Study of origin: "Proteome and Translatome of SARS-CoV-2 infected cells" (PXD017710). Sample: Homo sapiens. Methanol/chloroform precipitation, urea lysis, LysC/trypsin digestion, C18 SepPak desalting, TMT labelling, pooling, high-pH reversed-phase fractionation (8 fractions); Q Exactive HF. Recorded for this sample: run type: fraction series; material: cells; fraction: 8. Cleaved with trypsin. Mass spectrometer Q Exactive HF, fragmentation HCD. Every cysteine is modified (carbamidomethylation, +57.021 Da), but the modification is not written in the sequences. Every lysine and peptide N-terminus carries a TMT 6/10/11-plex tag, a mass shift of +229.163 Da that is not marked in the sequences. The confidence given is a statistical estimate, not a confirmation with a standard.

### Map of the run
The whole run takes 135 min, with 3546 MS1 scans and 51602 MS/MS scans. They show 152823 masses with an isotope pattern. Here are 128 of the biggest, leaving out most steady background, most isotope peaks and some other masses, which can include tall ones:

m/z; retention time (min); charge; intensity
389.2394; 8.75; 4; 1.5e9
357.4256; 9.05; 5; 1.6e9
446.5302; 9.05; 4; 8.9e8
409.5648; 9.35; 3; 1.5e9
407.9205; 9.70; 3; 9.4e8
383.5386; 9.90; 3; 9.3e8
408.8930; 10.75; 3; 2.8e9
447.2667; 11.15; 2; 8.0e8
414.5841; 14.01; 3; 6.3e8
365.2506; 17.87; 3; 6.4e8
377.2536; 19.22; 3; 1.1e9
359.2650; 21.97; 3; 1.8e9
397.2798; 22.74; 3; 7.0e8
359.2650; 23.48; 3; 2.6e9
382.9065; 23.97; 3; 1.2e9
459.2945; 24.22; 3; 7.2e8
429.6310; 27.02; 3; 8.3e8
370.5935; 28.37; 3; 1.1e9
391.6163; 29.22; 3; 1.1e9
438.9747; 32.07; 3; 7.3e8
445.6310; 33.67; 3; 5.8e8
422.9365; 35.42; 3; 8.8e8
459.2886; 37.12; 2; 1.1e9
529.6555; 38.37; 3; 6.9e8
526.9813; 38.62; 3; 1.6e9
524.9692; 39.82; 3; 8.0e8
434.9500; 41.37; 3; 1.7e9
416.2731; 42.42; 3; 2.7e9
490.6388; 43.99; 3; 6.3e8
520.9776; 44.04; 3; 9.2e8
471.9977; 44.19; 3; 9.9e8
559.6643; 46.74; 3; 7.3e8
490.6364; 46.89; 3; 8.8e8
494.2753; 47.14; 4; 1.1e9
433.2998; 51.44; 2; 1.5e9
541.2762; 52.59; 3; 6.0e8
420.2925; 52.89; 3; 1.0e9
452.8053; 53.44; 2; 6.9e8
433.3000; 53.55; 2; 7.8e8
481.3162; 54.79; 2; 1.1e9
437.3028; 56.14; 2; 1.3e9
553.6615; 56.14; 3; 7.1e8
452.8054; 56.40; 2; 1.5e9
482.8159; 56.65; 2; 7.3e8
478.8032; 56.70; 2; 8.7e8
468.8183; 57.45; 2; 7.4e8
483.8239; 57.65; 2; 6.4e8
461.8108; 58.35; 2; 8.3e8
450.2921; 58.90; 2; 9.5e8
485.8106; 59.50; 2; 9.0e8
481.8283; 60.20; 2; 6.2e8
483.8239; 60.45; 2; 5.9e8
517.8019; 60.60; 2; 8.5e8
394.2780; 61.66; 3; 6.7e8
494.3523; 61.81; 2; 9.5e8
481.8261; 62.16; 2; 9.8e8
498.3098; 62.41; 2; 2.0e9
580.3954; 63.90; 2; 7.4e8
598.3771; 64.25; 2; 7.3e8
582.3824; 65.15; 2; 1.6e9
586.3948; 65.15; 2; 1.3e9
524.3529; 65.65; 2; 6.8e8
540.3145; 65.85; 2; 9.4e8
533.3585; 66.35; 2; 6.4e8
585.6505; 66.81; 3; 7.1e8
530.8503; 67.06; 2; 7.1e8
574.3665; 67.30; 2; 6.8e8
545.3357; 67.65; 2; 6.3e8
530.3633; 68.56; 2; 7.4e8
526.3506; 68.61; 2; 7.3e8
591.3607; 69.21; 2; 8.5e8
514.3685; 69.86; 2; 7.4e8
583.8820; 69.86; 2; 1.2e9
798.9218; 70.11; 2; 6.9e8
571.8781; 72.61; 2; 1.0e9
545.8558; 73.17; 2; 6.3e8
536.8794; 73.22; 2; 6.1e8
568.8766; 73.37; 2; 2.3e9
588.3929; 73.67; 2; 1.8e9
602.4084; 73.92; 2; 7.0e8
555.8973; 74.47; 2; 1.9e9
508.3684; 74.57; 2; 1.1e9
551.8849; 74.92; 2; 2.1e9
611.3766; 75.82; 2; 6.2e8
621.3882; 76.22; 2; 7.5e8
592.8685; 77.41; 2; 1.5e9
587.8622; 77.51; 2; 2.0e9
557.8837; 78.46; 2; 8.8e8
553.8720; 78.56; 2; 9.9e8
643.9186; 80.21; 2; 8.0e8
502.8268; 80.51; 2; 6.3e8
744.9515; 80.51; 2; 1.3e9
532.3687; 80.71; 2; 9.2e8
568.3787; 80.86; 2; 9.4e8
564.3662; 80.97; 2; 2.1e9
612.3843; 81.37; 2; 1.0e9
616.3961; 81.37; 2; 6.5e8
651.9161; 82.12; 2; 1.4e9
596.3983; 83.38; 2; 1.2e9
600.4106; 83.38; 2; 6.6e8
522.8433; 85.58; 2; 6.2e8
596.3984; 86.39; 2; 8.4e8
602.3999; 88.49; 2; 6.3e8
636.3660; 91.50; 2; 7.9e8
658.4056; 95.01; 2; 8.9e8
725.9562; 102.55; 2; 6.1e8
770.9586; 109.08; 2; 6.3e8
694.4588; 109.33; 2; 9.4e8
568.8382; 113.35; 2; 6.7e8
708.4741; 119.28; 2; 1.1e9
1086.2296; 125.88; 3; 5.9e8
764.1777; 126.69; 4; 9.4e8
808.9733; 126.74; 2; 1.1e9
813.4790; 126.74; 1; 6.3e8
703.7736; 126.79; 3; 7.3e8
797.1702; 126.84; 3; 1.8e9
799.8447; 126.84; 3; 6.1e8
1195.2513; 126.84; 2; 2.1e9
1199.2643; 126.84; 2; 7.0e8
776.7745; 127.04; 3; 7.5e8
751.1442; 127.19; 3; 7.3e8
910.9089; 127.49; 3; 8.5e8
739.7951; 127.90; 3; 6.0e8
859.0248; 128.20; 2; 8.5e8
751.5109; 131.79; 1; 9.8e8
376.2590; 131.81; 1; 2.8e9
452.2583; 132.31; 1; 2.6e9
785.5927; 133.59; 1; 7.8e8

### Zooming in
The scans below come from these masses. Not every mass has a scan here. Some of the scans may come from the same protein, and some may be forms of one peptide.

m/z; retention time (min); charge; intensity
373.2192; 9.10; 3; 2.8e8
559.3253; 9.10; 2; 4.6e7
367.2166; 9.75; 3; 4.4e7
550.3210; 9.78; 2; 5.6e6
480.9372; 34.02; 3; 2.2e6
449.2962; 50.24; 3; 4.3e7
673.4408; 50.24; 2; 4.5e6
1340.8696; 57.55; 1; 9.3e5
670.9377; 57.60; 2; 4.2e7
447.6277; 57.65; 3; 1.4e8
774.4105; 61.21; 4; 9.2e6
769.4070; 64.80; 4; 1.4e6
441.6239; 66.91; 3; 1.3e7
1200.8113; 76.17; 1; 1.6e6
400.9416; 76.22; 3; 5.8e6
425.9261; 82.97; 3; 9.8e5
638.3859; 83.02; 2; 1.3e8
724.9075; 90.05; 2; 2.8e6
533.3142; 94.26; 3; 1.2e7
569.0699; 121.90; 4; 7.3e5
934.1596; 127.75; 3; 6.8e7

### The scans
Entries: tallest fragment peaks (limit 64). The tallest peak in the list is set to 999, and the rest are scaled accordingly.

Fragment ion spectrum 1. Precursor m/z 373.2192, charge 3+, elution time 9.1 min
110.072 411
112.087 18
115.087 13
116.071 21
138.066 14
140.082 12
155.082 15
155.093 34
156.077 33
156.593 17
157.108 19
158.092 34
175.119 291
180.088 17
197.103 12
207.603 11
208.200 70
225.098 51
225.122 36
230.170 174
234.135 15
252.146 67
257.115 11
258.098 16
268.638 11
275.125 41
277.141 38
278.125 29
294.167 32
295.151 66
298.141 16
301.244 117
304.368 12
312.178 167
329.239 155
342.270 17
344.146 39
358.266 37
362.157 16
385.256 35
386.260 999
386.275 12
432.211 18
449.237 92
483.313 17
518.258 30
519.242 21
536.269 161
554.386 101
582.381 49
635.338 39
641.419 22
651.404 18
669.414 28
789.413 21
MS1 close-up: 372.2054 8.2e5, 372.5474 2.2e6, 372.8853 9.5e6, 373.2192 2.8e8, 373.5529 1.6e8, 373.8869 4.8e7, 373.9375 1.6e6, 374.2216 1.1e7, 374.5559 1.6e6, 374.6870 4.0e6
Best match: VGPVSHHR
Estimated probability: 99%
Source protein: Dolichyl-diphosphooligosaccharide--protein glycosyltransferase 48 kDa subunit (DDOST, P39656)
Annotation: b2 (386.260) | imm. H (110.072) | y1 (175.119) | tag ion (230.170) | y2 (312.178) | y4 (536.269) | b1 (329.239) | a1 (301.244) | a4 (554.386) | y3 (449.237) | y2-NH3 (295.151) | SH internal (225.098) | b4 (582.381) | HH internal (275.125) | SHH-H2O internal (344.146) | y5 (635.338) | a2 (358.266) | y3++ (225.122) | y1-NH3 (158.092) | y2-H2O (294.167) | y4-H2O (518.258) | b5 (669.414) | a5 (641.419) | y7 (789.413) | y4-NH3 (519.242) | y1-H2O (157.108) | b5-H2O (651.404) | imm. R-NH3 (112.087) | y3-NH3 (432.211) | b3 (483.313) | y2++ (156.593) | SHH internal (362.157) | GP internal (155.082) | SH-CO internal (197.103) | y4++ (268.638)

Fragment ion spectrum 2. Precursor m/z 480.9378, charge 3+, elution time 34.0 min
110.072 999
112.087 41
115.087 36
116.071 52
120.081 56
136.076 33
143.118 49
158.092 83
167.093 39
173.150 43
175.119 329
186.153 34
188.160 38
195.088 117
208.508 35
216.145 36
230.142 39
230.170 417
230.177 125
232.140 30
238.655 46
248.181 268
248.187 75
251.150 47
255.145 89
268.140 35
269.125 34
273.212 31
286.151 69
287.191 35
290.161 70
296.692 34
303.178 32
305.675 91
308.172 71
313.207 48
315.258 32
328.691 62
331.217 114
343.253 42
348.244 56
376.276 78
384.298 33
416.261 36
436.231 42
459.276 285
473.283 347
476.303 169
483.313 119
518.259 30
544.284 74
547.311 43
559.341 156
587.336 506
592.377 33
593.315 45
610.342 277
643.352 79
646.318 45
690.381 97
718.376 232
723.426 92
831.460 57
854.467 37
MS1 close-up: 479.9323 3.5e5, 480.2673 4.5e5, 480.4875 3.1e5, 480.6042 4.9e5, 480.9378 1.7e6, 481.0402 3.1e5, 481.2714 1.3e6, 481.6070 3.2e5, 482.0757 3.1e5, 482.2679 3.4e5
Best match: TQQMLHGLQR
Estimated probability: 99%
Source protein: Double-strand-break repair protein rad21 homolog (RAD21, O60216)
Annotation: imm. H (110.072) | b3 (587.336) | tag ion (230.170) | y4 (473.283) | y1 (175.119) | b2 (459.276) | y5 (610.342) | b4 (718.376) | a3 (559.341) | HG internal (195.088) | b1 (331.217) | a4 (690.381) | y6 (723.426) | y5++ (305.675) | y1-NH3 (158.092) | LHG internal (308.172) | y2-NH3 (286.151) | b5 (831.460) | LH internal (251.150) | y5-NH3 (593.315) | HGLQ internal (436.231) | imm. R-NH3 (112.087) | HG-CO internal (167.093) | y7 (854.467) | y3 (416.261) | y2 (303.178)

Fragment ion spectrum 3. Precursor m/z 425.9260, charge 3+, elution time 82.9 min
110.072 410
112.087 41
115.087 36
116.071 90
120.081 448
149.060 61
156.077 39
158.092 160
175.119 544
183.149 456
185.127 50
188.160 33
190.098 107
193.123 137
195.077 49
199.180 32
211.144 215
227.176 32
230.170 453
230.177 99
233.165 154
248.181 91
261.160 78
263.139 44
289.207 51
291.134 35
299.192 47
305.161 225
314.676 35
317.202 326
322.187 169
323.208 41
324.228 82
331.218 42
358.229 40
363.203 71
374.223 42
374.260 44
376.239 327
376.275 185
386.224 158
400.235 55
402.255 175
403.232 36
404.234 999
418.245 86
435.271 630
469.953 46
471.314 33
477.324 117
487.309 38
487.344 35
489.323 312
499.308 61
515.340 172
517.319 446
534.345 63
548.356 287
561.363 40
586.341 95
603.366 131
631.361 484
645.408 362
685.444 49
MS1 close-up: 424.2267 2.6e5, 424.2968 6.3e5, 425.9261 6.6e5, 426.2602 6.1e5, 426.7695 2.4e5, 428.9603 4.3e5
Best match: SSLNPILFR
Estimated probability: 99%
Source protein: Dolichyl-diphosphooligosaccharide--protein glycosyltransferase 48 kDa subunit (DDOST, P39656)
Annotation: b2 (404.234) | y3 (435.271) | y1 (175.119) | b4 (631.361) | PI-CO internal (183.149) | tag ion (230.170) | imm. F (120.081) | b3 (517.319) | y5 (645.408) | a2 (376.239) | b1 (317.202) | a3 (489.323) | y4 (548.356) | y2-NH3 (305.161) | PI internal (211.144) | y2 (322.187) | y1-NH3 (158.092) | b2-H2O (386.224) | LF-CO internal (233.165) | a4 (603.366) | y3-NH3 (418.245) | PIL internal (324.228) | LF internal (261.160) | b3-H2O (499.308) | a1 (289.207) | imm. R-NH3 (112.087) | y5++ (323.208) | IL internal (227.176) | IL-CO internal (199.180)

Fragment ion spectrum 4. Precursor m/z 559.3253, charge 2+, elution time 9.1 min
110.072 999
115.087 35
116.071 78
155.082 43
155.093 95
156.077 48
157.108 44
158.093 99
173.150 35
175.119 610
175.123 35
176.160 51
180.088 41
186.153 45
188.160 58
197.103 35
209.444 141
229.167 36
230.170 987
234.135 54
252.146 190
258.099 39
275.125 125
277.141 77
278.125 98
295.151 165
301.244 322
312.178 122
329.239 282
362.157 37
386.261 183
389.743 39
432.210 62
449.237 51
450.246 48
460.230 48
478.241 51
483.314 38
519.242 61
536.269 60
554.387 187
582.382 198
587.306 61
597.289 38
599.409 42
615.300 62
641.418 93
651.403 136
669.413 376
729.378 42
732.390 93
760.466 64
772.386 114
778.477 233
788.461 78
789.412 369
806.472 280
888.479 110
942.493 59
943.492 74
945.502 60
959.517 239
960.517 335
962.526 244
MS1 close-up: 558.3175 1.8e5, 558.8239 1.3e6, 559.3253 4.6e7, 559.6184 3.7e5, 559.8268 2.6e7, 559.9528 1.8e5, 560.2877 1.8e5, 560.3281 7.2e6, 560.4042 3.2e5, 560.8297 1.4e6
The same neutral mass as scan 1, at another charge and at about the same time. Shared peaks include that scan's b3, b4, b5, y1, y2, y3, y4 and y7.
Best match: VGPVSHHR
Estimated probability: 99%
Source protein: Dolichyl-diphosphooligosaccharide--protein glycosyltransferase 48 kDa subunit (DDOST, P39656)
Annotation: imm. H (110.072) | tag ion (230.170) | y1 (175.119) | b5 (669.413) | y7 (789.412) | a1 (301.244) | b1 (329.239) | b6 (806.472) | a6 (778.477) | b4 (582.382) | a4 (554.387) | b2 (386.261) | y2-NH3 (295.151) | b5-H2O (651.403) | HH internal (275.125) | y2 (312.178) | y7-NH3 (772.386) | y1-NH3 (158.093) | y6 (732.390) | a5 (641.418) | b6-H2O (788.461) | y3-NH3 (432.210) | y4-NH3 (519.242) | y4 (536.269) | y3 (449.237) | y1-H2O (157.108) | GP internal (155.082) | b3 (483.314) | SHH internal (362.157)

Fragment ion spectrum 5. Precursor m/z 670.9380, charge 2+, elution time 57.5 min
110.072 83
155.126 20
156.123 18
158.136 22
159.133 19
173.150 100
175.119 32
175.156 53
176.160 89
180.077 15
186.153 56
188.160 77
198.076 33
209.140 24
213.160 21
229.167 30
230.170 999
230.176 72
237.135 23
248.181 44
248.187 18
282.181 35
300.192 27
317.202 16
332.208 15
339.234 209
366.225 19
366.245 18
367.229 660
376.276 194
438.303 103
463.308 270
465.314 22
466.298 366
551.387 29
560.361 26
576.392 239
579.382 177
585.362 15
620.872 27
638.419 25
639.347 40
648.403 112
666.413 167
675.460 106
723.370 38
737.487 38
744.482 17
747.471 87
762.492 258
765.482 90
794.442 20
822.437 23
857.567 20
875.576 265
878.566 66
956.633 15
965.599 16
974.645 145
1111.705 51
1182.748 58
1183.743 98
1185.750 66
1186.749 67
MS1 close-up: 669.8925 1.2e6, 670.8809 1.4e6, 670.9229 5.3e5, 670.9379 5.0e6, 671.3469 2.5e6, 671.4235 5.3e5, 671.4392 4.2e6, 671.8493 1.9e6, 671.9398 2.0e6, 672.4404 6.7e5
Best match: HVLSVLSK
Estimated probability: 99%
Source protein: Glutathione synthetase (GSS, P48637)
Annotation: tag ion (230.170) | b1 (367.229) | b2 (466.298) | y2 (463.308) | y6 (875.576) | y5 (762.492) | y3 (576.392) | a1 (339.234) | y1 (376.276) | b3 (579.382) | b4 (666.413) | y7 (974.645) | b4-H2O (648.403) | y4 (675.460) | a2 (438.303) | b5 (765.482) | b5-H2O (747.471) | imm. H (110.072) | b6 (878.566) | a5 (737.487) | VLS-H2O internal (282.181) | a3 (551.387) | VLS internal (300.192) | a4 (638.419) | VL internal (213.160) | y6-H2O (857.567) | y5-H2O (744.482) | b7 (965.599) | y7-H2O (956.633)

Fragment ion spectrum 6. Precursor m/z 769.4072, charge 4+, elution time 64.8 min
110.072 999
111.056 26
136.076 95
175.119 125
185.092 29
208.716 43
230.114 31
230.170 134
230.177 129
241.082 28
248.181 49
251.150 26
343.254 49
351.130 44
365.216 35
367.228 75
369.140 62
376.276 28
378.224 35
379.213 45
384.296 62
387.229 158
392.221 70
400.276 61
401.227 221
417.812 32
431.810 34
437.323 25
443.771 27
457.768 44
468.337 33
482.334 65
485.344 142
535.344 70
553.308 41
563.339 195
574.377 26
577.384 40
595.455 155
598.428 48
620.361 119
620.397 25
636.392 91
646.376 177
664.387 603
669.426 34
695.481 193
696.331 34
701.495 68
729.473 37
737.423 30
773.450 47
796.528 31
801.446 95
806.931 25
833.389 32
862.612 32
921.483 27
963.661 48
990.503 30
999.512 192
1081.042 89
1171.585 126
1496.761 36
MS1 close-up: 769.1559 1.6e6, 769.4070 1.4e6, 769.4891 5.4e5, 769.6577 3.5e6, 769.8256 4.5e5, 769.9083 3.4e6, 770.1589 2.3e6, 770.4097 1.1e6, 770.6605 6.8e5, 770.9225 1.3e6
Best match: LGYTHLYS[Dehydrated]STQVSVRPLQHTQYER
Estimated probability: 45%
Runners-up: LGYTHLYSS[Dehydrated]TQVSVRPLQHTQYER, 45%; anything else, 10%
These differ only in where the modification sits.
Source protein: Dolichyl-diphosphooligosaccharide--protein glycosyltransferase 48 kDa subunit (DDOST, P39656)
Annotation (best match): imm. H (110.072) | b4 (664.387) | b5++ (401.227) | b3 (563.339) | y17++ (999.512) | b4-H2O (646.376) | tag ion (230.170) | y9 (1171.585) | y1 (175.119) | imm. Y (136.076) | b5 (801.446) | a4 (636.392) | y18++ (1081.042) | b5-H2O++ (392.221) | a3 (535.344) | b2 (400.276) | b1 (343.254) | a5 (773.450) | b6++ (457.768) | y12-NH3 (1496.761) | y5 (696.331) | y6 (833.389) | TQ internal (230.114) | y17-H2O++ (990.503) | y15++ (921.483) | HL internal (251.150) | y13++ (806.931)

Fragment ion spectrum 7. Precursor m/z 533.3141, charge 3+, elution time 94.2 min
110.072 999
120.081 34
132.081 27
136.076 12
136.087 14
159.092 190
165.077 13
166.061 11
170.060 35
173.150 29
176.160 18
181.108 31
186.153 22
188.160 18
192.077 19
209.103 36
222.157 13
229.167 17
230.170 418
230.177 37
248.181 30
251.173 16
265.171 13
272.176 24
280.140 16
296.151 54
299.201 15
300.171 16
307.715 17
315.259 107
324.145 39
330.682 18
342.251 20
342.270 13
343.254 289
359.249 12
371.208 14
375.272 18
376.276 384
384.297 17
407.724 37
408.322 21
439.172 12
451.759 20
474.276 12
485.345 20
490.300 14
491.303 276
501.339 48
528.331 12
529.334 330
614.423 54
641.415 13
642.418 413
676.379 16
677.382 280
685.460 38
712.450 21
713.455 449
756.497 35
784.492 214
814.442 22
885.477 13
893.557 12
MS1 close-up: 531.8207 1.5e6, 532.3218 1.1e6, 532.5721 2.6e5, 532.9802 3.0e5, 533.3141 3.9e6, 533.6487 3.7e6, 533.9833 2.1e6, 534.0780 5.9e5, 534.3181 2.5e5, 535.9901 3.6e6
Best match: IWLAAHWDK
Estimated probability: 99%
Source protein: Double-strand-break repair protein rad21 homolog (RAD21, O60216)
Annotation: imm. H (110.072) | b4 (713.455) | tag ion (230.170) | b3 (642.418) | y1 (376.276) | b2 (529.334) | b1 (343.254) | y3 (677.382) | y2 (491.303) | b5 (784.492) | imm. W (159.092) | a1 (315.259) | a3 (614.423) | HW-CO internal (296.151) | a2 (501.339) | HW internal (324.145) | a4 (685.460) | y4++ (407.724) | AH internal (209.103) | a5 (756.497) | AH-CO internal (181.108) | WL-CO internal (272.176) | y4 (814.442) | y3-NH3++ (330.682) | WL internal (300.171) | AAH internal (280.140) | WLA internal (371.208) | y5 (885.477) | y2-NH3 (474.276) | HWD internal (439.172) | y1-NH3 (359.249)

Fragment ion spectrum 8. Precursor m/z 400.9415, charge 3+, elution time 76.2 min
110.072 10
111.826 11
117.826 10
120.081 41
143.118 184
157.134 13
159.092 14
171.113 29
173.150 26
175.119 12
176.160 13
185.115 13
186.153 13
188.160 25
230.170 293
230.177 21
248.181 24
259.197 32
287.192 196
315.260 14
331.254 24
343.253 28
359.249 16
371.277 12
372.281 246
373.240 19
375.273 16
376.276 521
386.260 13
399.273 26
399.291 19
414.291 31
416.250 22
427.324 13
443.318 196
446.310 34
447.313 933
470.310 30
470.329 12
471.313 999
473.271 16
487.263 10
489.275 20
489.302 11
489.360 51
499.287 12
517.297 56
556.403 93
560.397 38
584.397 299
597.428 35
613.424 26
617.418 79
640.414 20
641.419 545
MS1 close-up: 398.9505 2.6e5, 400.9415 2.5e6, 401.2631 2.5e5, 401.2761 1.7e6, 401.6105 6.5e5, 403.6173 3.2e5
Best match: GLALGIAK
Estimated probability: 99%
Source protein: Glutathione synthetase (GSS, P48637)
Annotation: b3 (471.313) | y2 (447.313) | b5 (641.419) | y1 (376.276) | b4 (584.397) | tag ion (230.170) | a2 (372.281) | b1 (287.192) | a3 (443.318) | LG-CO internal (143.118) | a4 (556.403) | y4 (617.418) | y3 (560.397) | a1 (259.197) | LG internal (171.113) | a5 (613.424) | y1-NH3 (359.249)

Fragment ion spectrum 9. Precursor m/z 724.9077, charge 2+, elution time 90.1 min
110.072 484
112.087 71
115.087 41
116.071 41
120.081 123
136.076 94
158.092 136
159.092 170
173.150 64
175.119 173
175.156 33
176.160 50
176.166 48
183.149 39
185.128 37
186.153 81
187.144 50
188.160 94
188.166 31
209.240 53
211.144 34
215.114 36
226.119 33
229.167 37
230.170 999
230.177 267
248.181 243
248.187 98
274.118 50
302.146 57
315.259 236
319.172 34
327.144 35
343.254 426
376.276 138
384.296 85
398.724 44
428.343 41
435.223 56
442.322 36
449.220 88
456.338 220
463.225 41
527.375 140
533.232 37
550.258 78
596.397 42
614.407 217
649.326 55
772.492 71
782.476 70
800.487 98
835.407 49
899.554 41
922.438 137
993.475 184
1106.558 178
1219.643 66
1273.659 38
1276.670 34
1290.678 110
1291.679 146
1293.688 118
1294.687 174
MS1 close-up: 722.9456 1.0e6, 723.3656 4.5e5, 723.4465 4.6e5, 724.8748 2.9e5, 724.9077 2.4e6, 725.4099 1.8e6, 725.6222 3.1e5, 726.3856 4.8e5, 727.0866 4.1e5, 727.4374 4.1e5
Best match: LLASWVSGSSGR
Estimated probability: 99%
Source protein: Codanin-1 (CDAN1, Q8IWY9)
Annotation: tag ion (230.170) | b1 (343.254) | a1 (315.259) | b2 (456.338) | b4 (614.407) | y10 (993.475) | y11 (1106.558) | y1 (175.119) | imm. W (159.092) | b3 (527.375) | y9 (922.438) | y1-NH3 (158.092) | b5 (800.487) | y6 (550.258) | imm. R-NH3 (112.087) | a5 (772.492) | b5-H2O (782.476) | y3-NH3 (302.146) | y7 (649.326) | y8 (835.407) | b4-H2O (596.397) | y5 (463.225) | a2 (428.343) | b6 (899.554) | y6-NH3 (533.232) | y2-NH3 (215.114) | y3 (319.172)

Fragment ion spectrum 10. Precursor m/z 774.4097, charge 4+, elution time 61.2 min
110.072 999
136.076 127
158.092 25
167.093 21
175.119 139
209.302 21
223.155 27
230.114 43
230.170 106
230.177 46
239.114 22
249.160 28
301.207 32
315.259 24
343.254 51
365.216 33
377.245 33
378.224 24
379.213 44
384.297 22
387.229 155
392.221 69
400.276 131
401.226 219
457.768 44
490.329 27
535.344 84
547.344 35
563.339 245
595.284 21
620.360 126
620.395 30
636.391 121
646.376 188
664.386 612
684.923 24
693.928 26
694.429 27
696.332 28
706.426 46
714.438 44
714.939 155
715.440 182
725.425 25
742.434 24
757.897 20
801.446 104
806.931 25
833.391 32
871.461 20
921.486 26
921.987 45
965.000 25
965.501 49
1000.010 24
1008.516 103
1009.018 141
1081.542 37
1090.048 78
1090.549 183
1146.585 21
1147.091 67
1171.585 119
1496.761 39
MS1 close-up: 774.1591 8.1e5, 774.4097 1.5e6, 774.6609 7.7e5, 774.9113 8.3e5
Best match: LGYTHLYSSTQVSVRPLQHTQYER as its M+2 isotope
Estimated probability: 99%
Source protein: Dolichyl-diphosphooligosaccharide--protein glycosyltransferase 48 kDa subunit (DDOST, P39656)
Annotation: imm. H (110.072) | b4 (664.386) | b3 (563.339) | b5++ (401.226) | b4-H2O (646.376) | y18++ isotope (1090.549) | y17++ isotope (1009.018) | y1 (175.119) | b2 (400.276) | imm. Y (136.076) | a4 (636.391) | y9 (1171.585) | tag ion (230.170) | b5 (801.446) | y17++ (1008.516) | a3 (535.344) | y18++ (1090.048) | b5-H2O++ (392.221) | y19++ isotope (1147.091) | b1 (343.254) | y16++ isotope (965.501) | y15++ isotope (921.987) | b6++ (457.768) | TQ internal (230.114) | y12-NH3 (1496.761) | y18-NH3++ (1081.542) | y6 (833.391) | y5 (696.332) | y15++ (921.486) | y13++ (806.931) | y1-NH3 (158.092) | y16++ (965.000) | y17-NH3++ (1000.010) | a1 (315.259) | TH internal (239.114) | y4 (595.284) | y19++ (1146.585)

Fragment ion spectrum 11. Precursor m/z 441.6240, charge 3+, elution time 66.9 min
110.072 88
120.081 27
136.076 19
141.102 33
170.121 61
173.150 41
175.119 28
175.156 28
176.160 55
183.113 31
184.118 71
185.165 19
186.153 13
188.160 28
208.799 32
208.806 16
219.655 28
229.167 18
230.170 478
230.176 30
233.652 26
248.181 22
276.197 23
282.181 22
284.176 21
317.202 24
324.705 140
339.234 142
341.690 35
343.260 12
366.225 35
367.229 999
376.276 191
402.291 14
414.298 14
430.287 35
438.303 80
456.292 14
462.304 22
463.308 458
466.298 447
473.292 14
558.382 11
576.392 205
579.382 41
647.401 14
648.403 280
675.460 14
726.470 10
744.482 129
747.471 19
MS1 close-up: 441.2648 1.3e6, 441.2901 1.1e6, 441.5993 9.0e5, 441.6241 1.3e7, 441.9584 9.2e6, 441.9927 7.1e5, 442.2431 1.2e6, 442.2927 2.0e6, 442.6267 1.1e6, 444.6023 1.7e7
Compared with scan 5, this peptide measures about 18.01 Da lighter. The peaks in common include that scan's b1, b2, b3, y1, y2, y3 and y4. Shifted by that mass: scan 5's b4 to 648.403, b5 to 747.471, y5 to 744.482.
Best match: HVLS[Dehydrated]VLSK
Estimated probability: 90%
Source protein: Glutathione synthetase (GSS, P48637)
Annotation: b1 (367.229) | tag ion (230.170) | y2 (463.308) | b2 (466.298) | b4 (648.403) | y3 (576.392) | y1 (376.276) | a1 (339.234) | b4++ (324.705) | y5 (744.482) | imm. H (110.072) | a2 (438.303) | b1++ (184.118) | b3 (579.382) | LS[Dehydrated] internal (183.113) | b2++ (233.652) | VLS[Dehydrated] internal (282.181) | b5 (747.471) | y4 (675.460) | y3-H2O (558.382) | y5-H2O (726.470)

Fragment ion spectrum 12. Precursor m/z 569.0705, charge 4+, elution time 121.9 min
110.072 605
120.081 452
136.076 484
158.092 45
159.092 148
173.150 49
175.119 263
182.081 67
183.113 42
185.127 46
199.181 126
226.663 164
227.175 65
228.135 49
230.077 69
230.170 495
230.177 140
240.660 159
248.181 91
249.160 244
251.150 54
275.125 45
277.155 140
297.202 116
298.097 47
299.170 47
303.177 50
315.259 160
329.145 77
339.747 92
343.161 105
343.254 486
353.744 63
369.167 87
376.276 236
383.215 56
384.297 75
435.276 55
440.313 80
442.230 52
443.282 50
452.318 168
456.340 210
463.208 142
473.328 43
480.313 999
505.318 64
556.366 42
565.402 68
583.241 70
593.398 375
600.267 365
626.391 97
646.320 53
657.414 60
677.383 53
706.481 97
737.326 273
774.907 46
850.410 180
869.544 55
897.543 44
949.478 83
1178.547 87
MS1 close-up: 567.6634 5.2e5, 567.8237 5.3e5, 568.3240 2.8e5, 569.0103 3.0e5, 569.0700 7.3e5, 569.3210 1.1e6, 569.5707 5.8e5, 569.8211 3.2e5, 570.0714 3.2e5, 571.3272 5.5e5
Best match: LHLIYLINDVLHHCQR
Estimated probability: 99%
Source protein: Calcium homeostasis endoplasmic reticulum protein (CHERP, Q8IWX8)
Annotation: b2 (480.313) | imm. H (110.072) | tag ion (230.170) | b1 (343.254) | imm. Y (136.076) | b3 (593.398) | y4 (600.267) | y5 (737.326) | y1 (175.119) | IY-CO internal (249.160) | y6 (850.410) | a2 (452.318) | a1 (315.259) | b2++ (240.660) | y3 (463.208) | IY internal (277.155) | LI-CO internal (199.181) | b3++ (297.202) | IND internal (343.161) | b4 (706.481) | y5++ (369.167) | y9 (1178.547) | y7 (949.478) | NDV internal (329.145) | y4-NH3 (583.241) | ND internal (230.077) | a3 (565.402) | LI internal (227.175) | b4++ (353.744) | b5++ (435.276) | b5 (869.544) | HL internal (251.150) | y10++ (646.320) | INDV internal (442.230) | y2 (303.177) | IN internal (228.135) | HC internal (298.097) | y1-NH3 (158.092) | HH internal (275.125)

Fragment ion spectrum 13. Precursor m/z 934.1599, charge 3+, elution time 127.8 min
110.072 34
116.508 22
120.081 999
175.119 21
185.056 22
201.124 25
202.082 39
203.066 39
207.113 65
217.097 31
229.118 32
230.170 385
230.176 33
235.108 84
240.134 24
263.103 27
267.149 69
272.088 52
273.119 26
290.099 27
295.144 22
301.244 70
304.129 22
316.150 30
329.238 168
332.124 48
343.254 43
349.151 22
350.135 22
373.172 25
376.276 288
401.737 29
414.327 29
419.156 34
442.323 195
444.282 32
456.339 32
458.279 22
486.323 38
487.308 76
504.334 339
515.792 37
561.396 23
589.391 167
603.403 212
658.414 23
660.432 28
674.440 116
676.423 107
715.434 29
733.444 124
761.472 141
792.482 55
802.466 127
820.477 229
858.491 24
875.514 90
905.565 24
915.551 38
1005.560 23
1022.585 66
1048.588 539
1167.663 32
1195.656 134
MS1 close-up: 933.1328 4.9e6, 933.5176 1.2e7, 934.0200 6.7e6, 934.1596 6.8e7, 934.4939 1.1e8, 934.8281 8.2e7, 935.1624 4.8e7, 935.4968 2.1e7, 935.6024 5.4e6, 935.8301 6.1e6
Best match: VIFSGSLDFFSDSFFNSAVQK
Estimated probability: 99%
Source protein: Dolichyl-diphosphooligosaccharide--protein glycosyltransferase 48 kDa subunit (DDOST, P39656)
Annotation: imm. F (120.081) | b8 (1048.588) | tag ion (230.170) | y2 (504.334) | y1 (376.276) | b6 (820.477) | y3 (603.403) | b2 (442.323) | b1 (329.238) | b3 (589.391) | y5 (761.472) | b9 (1195.656) | b6-H2O (802.466) | b5 (733.444) | y4 (674.440) | b4 (676.423) | y6 (875.514) | FS internal (235.108) | y2-NH3 (487.308) | a1 (301.244) | FF-CO internal (267.149) | y7 (1022.585) | FS-CO internal (207.113) | a6 (792.482) | SDS-H2O internal (272.088) | FSD-H2O internal (332.124) | NS internal (202.082) | SD internal (203.066) | b7-H2O (915.551) | y2-H2O (486.323) | LD internal (229.118) | a9 (1167.663) | FS-H2O internal (217.097) | SLD internal (316.150) | b5-H2O (715.434) | a2 (414.327) | DF internal (263.103) | SDS internal (290.099) | NSA internal (273.119) | SL internal (201.124) | GSLD internal (373.172) | y6-NH3 (858.491) | b4-H2O (658.414) | a3 (561.396) | y7-NH3 (1005.560) | FF internal (295.144) | FSD internal (350.135) | FNS internal (349.151) | SD-H2O internal (185.056)

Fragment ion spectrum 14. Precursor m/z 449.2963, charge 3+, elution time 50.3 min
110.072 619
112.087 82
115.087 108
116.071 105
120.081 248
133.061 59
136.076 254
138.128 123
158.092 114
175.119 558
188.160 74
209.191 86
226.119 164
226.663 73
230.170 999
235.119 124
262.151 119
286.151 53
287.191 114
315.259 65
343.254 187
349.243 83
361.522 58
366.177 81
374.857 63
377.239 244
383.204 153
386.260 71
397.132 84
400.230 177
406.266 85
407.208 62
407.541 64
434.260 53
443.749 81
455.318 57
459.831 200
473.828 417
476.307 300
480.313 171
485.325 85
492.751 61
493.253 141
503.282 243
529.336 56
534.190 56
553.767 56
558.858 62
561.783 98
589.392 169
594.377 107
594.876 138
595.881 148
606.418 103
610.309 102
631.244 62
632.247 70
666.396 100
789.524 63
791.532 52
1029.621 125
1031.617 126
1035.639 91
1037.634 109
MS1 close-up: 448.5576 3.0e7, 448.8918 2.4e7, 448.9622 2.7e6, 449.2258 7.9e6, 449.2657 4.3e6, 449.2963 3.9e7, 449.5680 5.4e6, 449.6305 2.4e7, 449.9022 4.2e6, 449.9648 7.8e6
Best match: FVLKPQR
Estimated probability: 98%
Source protein: Glutathione synthetase (GSS, P48637)
Annotation: tag ion (230.170) | y1 (175.119) | b4++ (473.828) | b2 (476.307) | imm. F (120.081) | b1 (377.239) | y3 (400.230) | b3 (589.392) | y3-NH3 (383.204) | y1-NH3 (158.092) | y6++ (485.325) | a1 (349.243) | imm. R-NH3 (112.087) | y2-NH3 (286.151)

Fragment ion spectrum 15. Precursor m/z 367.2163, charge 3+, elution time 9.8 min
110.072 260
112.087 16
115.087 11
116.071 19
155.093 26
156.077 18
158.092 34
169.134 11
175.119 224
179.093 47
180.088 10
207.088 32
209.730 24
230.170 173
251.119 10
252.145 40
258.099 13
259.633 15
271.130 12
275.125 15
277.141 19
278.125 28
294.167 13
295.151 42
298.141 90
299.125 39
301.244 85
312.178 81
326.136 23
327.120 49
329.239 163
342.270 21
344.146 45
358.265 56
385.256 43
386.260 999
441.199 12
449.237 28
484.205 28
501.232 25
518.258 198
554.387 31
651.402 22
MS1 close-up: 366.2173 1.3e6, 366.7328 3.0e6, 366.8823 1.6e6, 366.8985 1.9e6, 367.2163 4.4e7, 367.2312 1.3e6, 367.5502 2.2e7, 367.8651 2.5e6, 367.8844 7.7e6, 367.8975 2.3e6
Relative to scan 1, this peptide measures about 18.01 Da lighter. Recurring here: scan 1's b1, b2, y1, y2 and y3. Shifted by that mass, divided by the ion's charge: scan 1's b5 to 651.402, y4 to 518.258, y4++ to 259.633.
Best match: VGPVS[Dehydrated]HHR
Estimated probability: 90%
Source protein: Dolichyl-diphosphooligosaccharide--protein glycosyltransferase 48 kDa subunit (DDOST, P39656)
Annotation: b2 (386.260) | imm. H (110.072) | y1 (175.119) | y4 (518.258) | tag ion (230.170) | b1 (329.239) | a1 (301.244) | y2 (312.178) | a2 (358.265) | S[Dehydrated]H-CO internal (179.093) | S[Dehydrated]HH internal (344.146) | y2-NH3 (295.151) | y1-NH3 (158.092) | S[Dehydrated]H internal (207.088) | y3 (449.237) | y4-NH3 (501.232) | S[Dehydrated]HH-H2O internal (326.136) | b5 (651.402) | imm. R-NH3 (112.087) | y4++ (259.633) | HH internal (275.125) | y2-H2O (294.167) | y4-NH3++ (251.119)

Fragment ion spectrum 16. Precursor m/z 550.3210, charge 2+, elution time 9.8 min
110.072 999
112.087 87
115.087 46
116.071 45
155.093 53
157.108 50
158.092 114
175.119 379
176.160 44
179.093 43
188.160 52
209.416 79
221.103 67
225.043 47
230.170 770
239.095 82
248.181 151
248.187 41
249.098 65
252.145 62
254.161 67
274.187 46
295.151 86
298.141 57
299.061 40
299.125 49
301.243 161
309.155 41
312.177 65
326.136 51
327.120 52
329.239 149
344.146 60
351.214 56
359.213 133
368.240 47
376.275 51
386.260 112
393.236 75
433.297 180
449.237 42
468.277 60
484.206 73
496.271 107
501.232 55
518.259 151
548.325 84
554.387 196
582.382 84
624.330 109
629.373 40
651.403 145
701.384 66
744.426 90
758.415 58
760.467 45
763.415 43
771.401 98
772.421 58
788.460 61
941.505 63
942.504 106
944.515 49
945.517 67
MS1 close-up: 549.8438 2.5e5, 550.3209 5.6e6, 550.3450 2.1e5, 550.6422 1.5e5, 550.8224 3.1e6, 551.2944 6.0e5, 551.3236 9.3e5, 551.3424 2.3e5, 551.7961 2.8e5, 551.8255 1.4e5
Same neutral mass as scan 15, at another charge and at about the same time. Shared peaks include scan 15's b1, b2, b5, y1, y2, y3 and y4.
Best match: VGPVS[Dehydrated]HHR
Estimated probability: 90%
Source protein: Dolichyl-diphosphooligosaccharide--protein glycosyltransferase 48 kDa subunit (DDOST, P39656)
Annotation: imm. H (110.072) | tag ion (230.170) | y1 (175.119) | a4 (554.387) | a1 (301.243) | y4 (518.259) | b1 (329.239) | b5 (651.403) | y1-NH3 (158.092) | b2 (386.260) | y7 (771.401) | imm. R-NH3 (112.087) | y2-NH3 (295.151) | b4 (582.382) | y2 (312.177) | b6 (788.460) | S[Dehydrated]HH internal (344.146) | y4-NH3 (501.232) | S[Dehydrated]HH-H2O internal (326.136) | y1-H2O (157.108) | a6 (760.467) | y3 (449.237)

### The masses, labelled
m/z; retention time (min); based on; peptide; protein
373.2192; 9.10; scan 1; VGPVSHHR; DDOST
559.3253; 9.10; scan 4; VGPVSHHR; DDOST
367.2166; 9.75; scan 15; VGPVS[Dehydrated]HHR; DDOST
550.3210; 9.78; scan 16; VGPVS[Dehydrated]HHR; DDOST
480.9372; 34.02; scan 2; TQQMLHGLQR; RAD21
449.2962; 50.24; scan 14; FVLKPQR; GSS
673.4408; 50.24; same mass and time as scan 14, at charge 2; FVLKPQR; GSS
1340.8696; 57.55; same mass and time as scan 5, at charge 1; HVLSVLSK; GSS
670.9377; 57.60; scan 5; HVLSVLSK; GSS
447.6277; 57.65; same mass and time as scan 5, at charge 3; HVLSVLSK; GSS
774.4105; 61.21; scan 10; LGYTHLYSSTQVSVRPLQHTQYER as its M+2 isotope; DDOST
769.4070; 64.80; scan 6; LGYTHLYS[Dehydrated]STQVSVRPLQHTQYER (site uncertain); DDOST
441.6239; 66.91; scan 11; HVLS[Dehydrated]VLSK; GSS
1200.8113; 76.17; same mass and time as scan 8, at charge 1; GLALGIAK; GSS
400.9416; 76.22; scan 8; GLALGIAK; GSS
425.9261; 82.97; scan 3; SSLNPILFR; DDOST
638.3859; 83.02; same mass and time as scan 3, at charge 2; SSLNPILFR; DDOST
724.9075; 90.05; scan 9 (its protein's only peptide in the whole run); LLASWVSGSSGR; CDAN1 (rests on one peptide)
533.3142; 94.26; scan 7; IWLAAHWDK; RAD21
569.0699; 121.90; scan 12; LHLIYLINDVLHHCQR; CHERP
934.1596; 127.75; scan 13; VIFSGSLDFFSDSFFNSAVQK; DDOST

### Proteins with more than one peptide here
- Scans 1, 3, 4, 6, 10, 13, 15 and 16: 4 peptides of Dolichyl-diphosphooligosaccharide--protein glycosyltransferase 48 kDa subunit (DDOST, P39656). These scans cover residues 190-198, 255-275, 308-315 and 397-420 of its 456 residues.
- Scans 2 and 7: 2 peptides of Double-strand-break repair protein rad21 homolog (RAD21, O60216). These scans cover residues 17-25 and 560-569 of its 631 residues.
- Scans 5, 8, 11 and 14: 3 peptides of Glutathione synthetase (GSS, P48637). These scans cover residues 165-172, 187-194 and 361-367 of its 474 residues.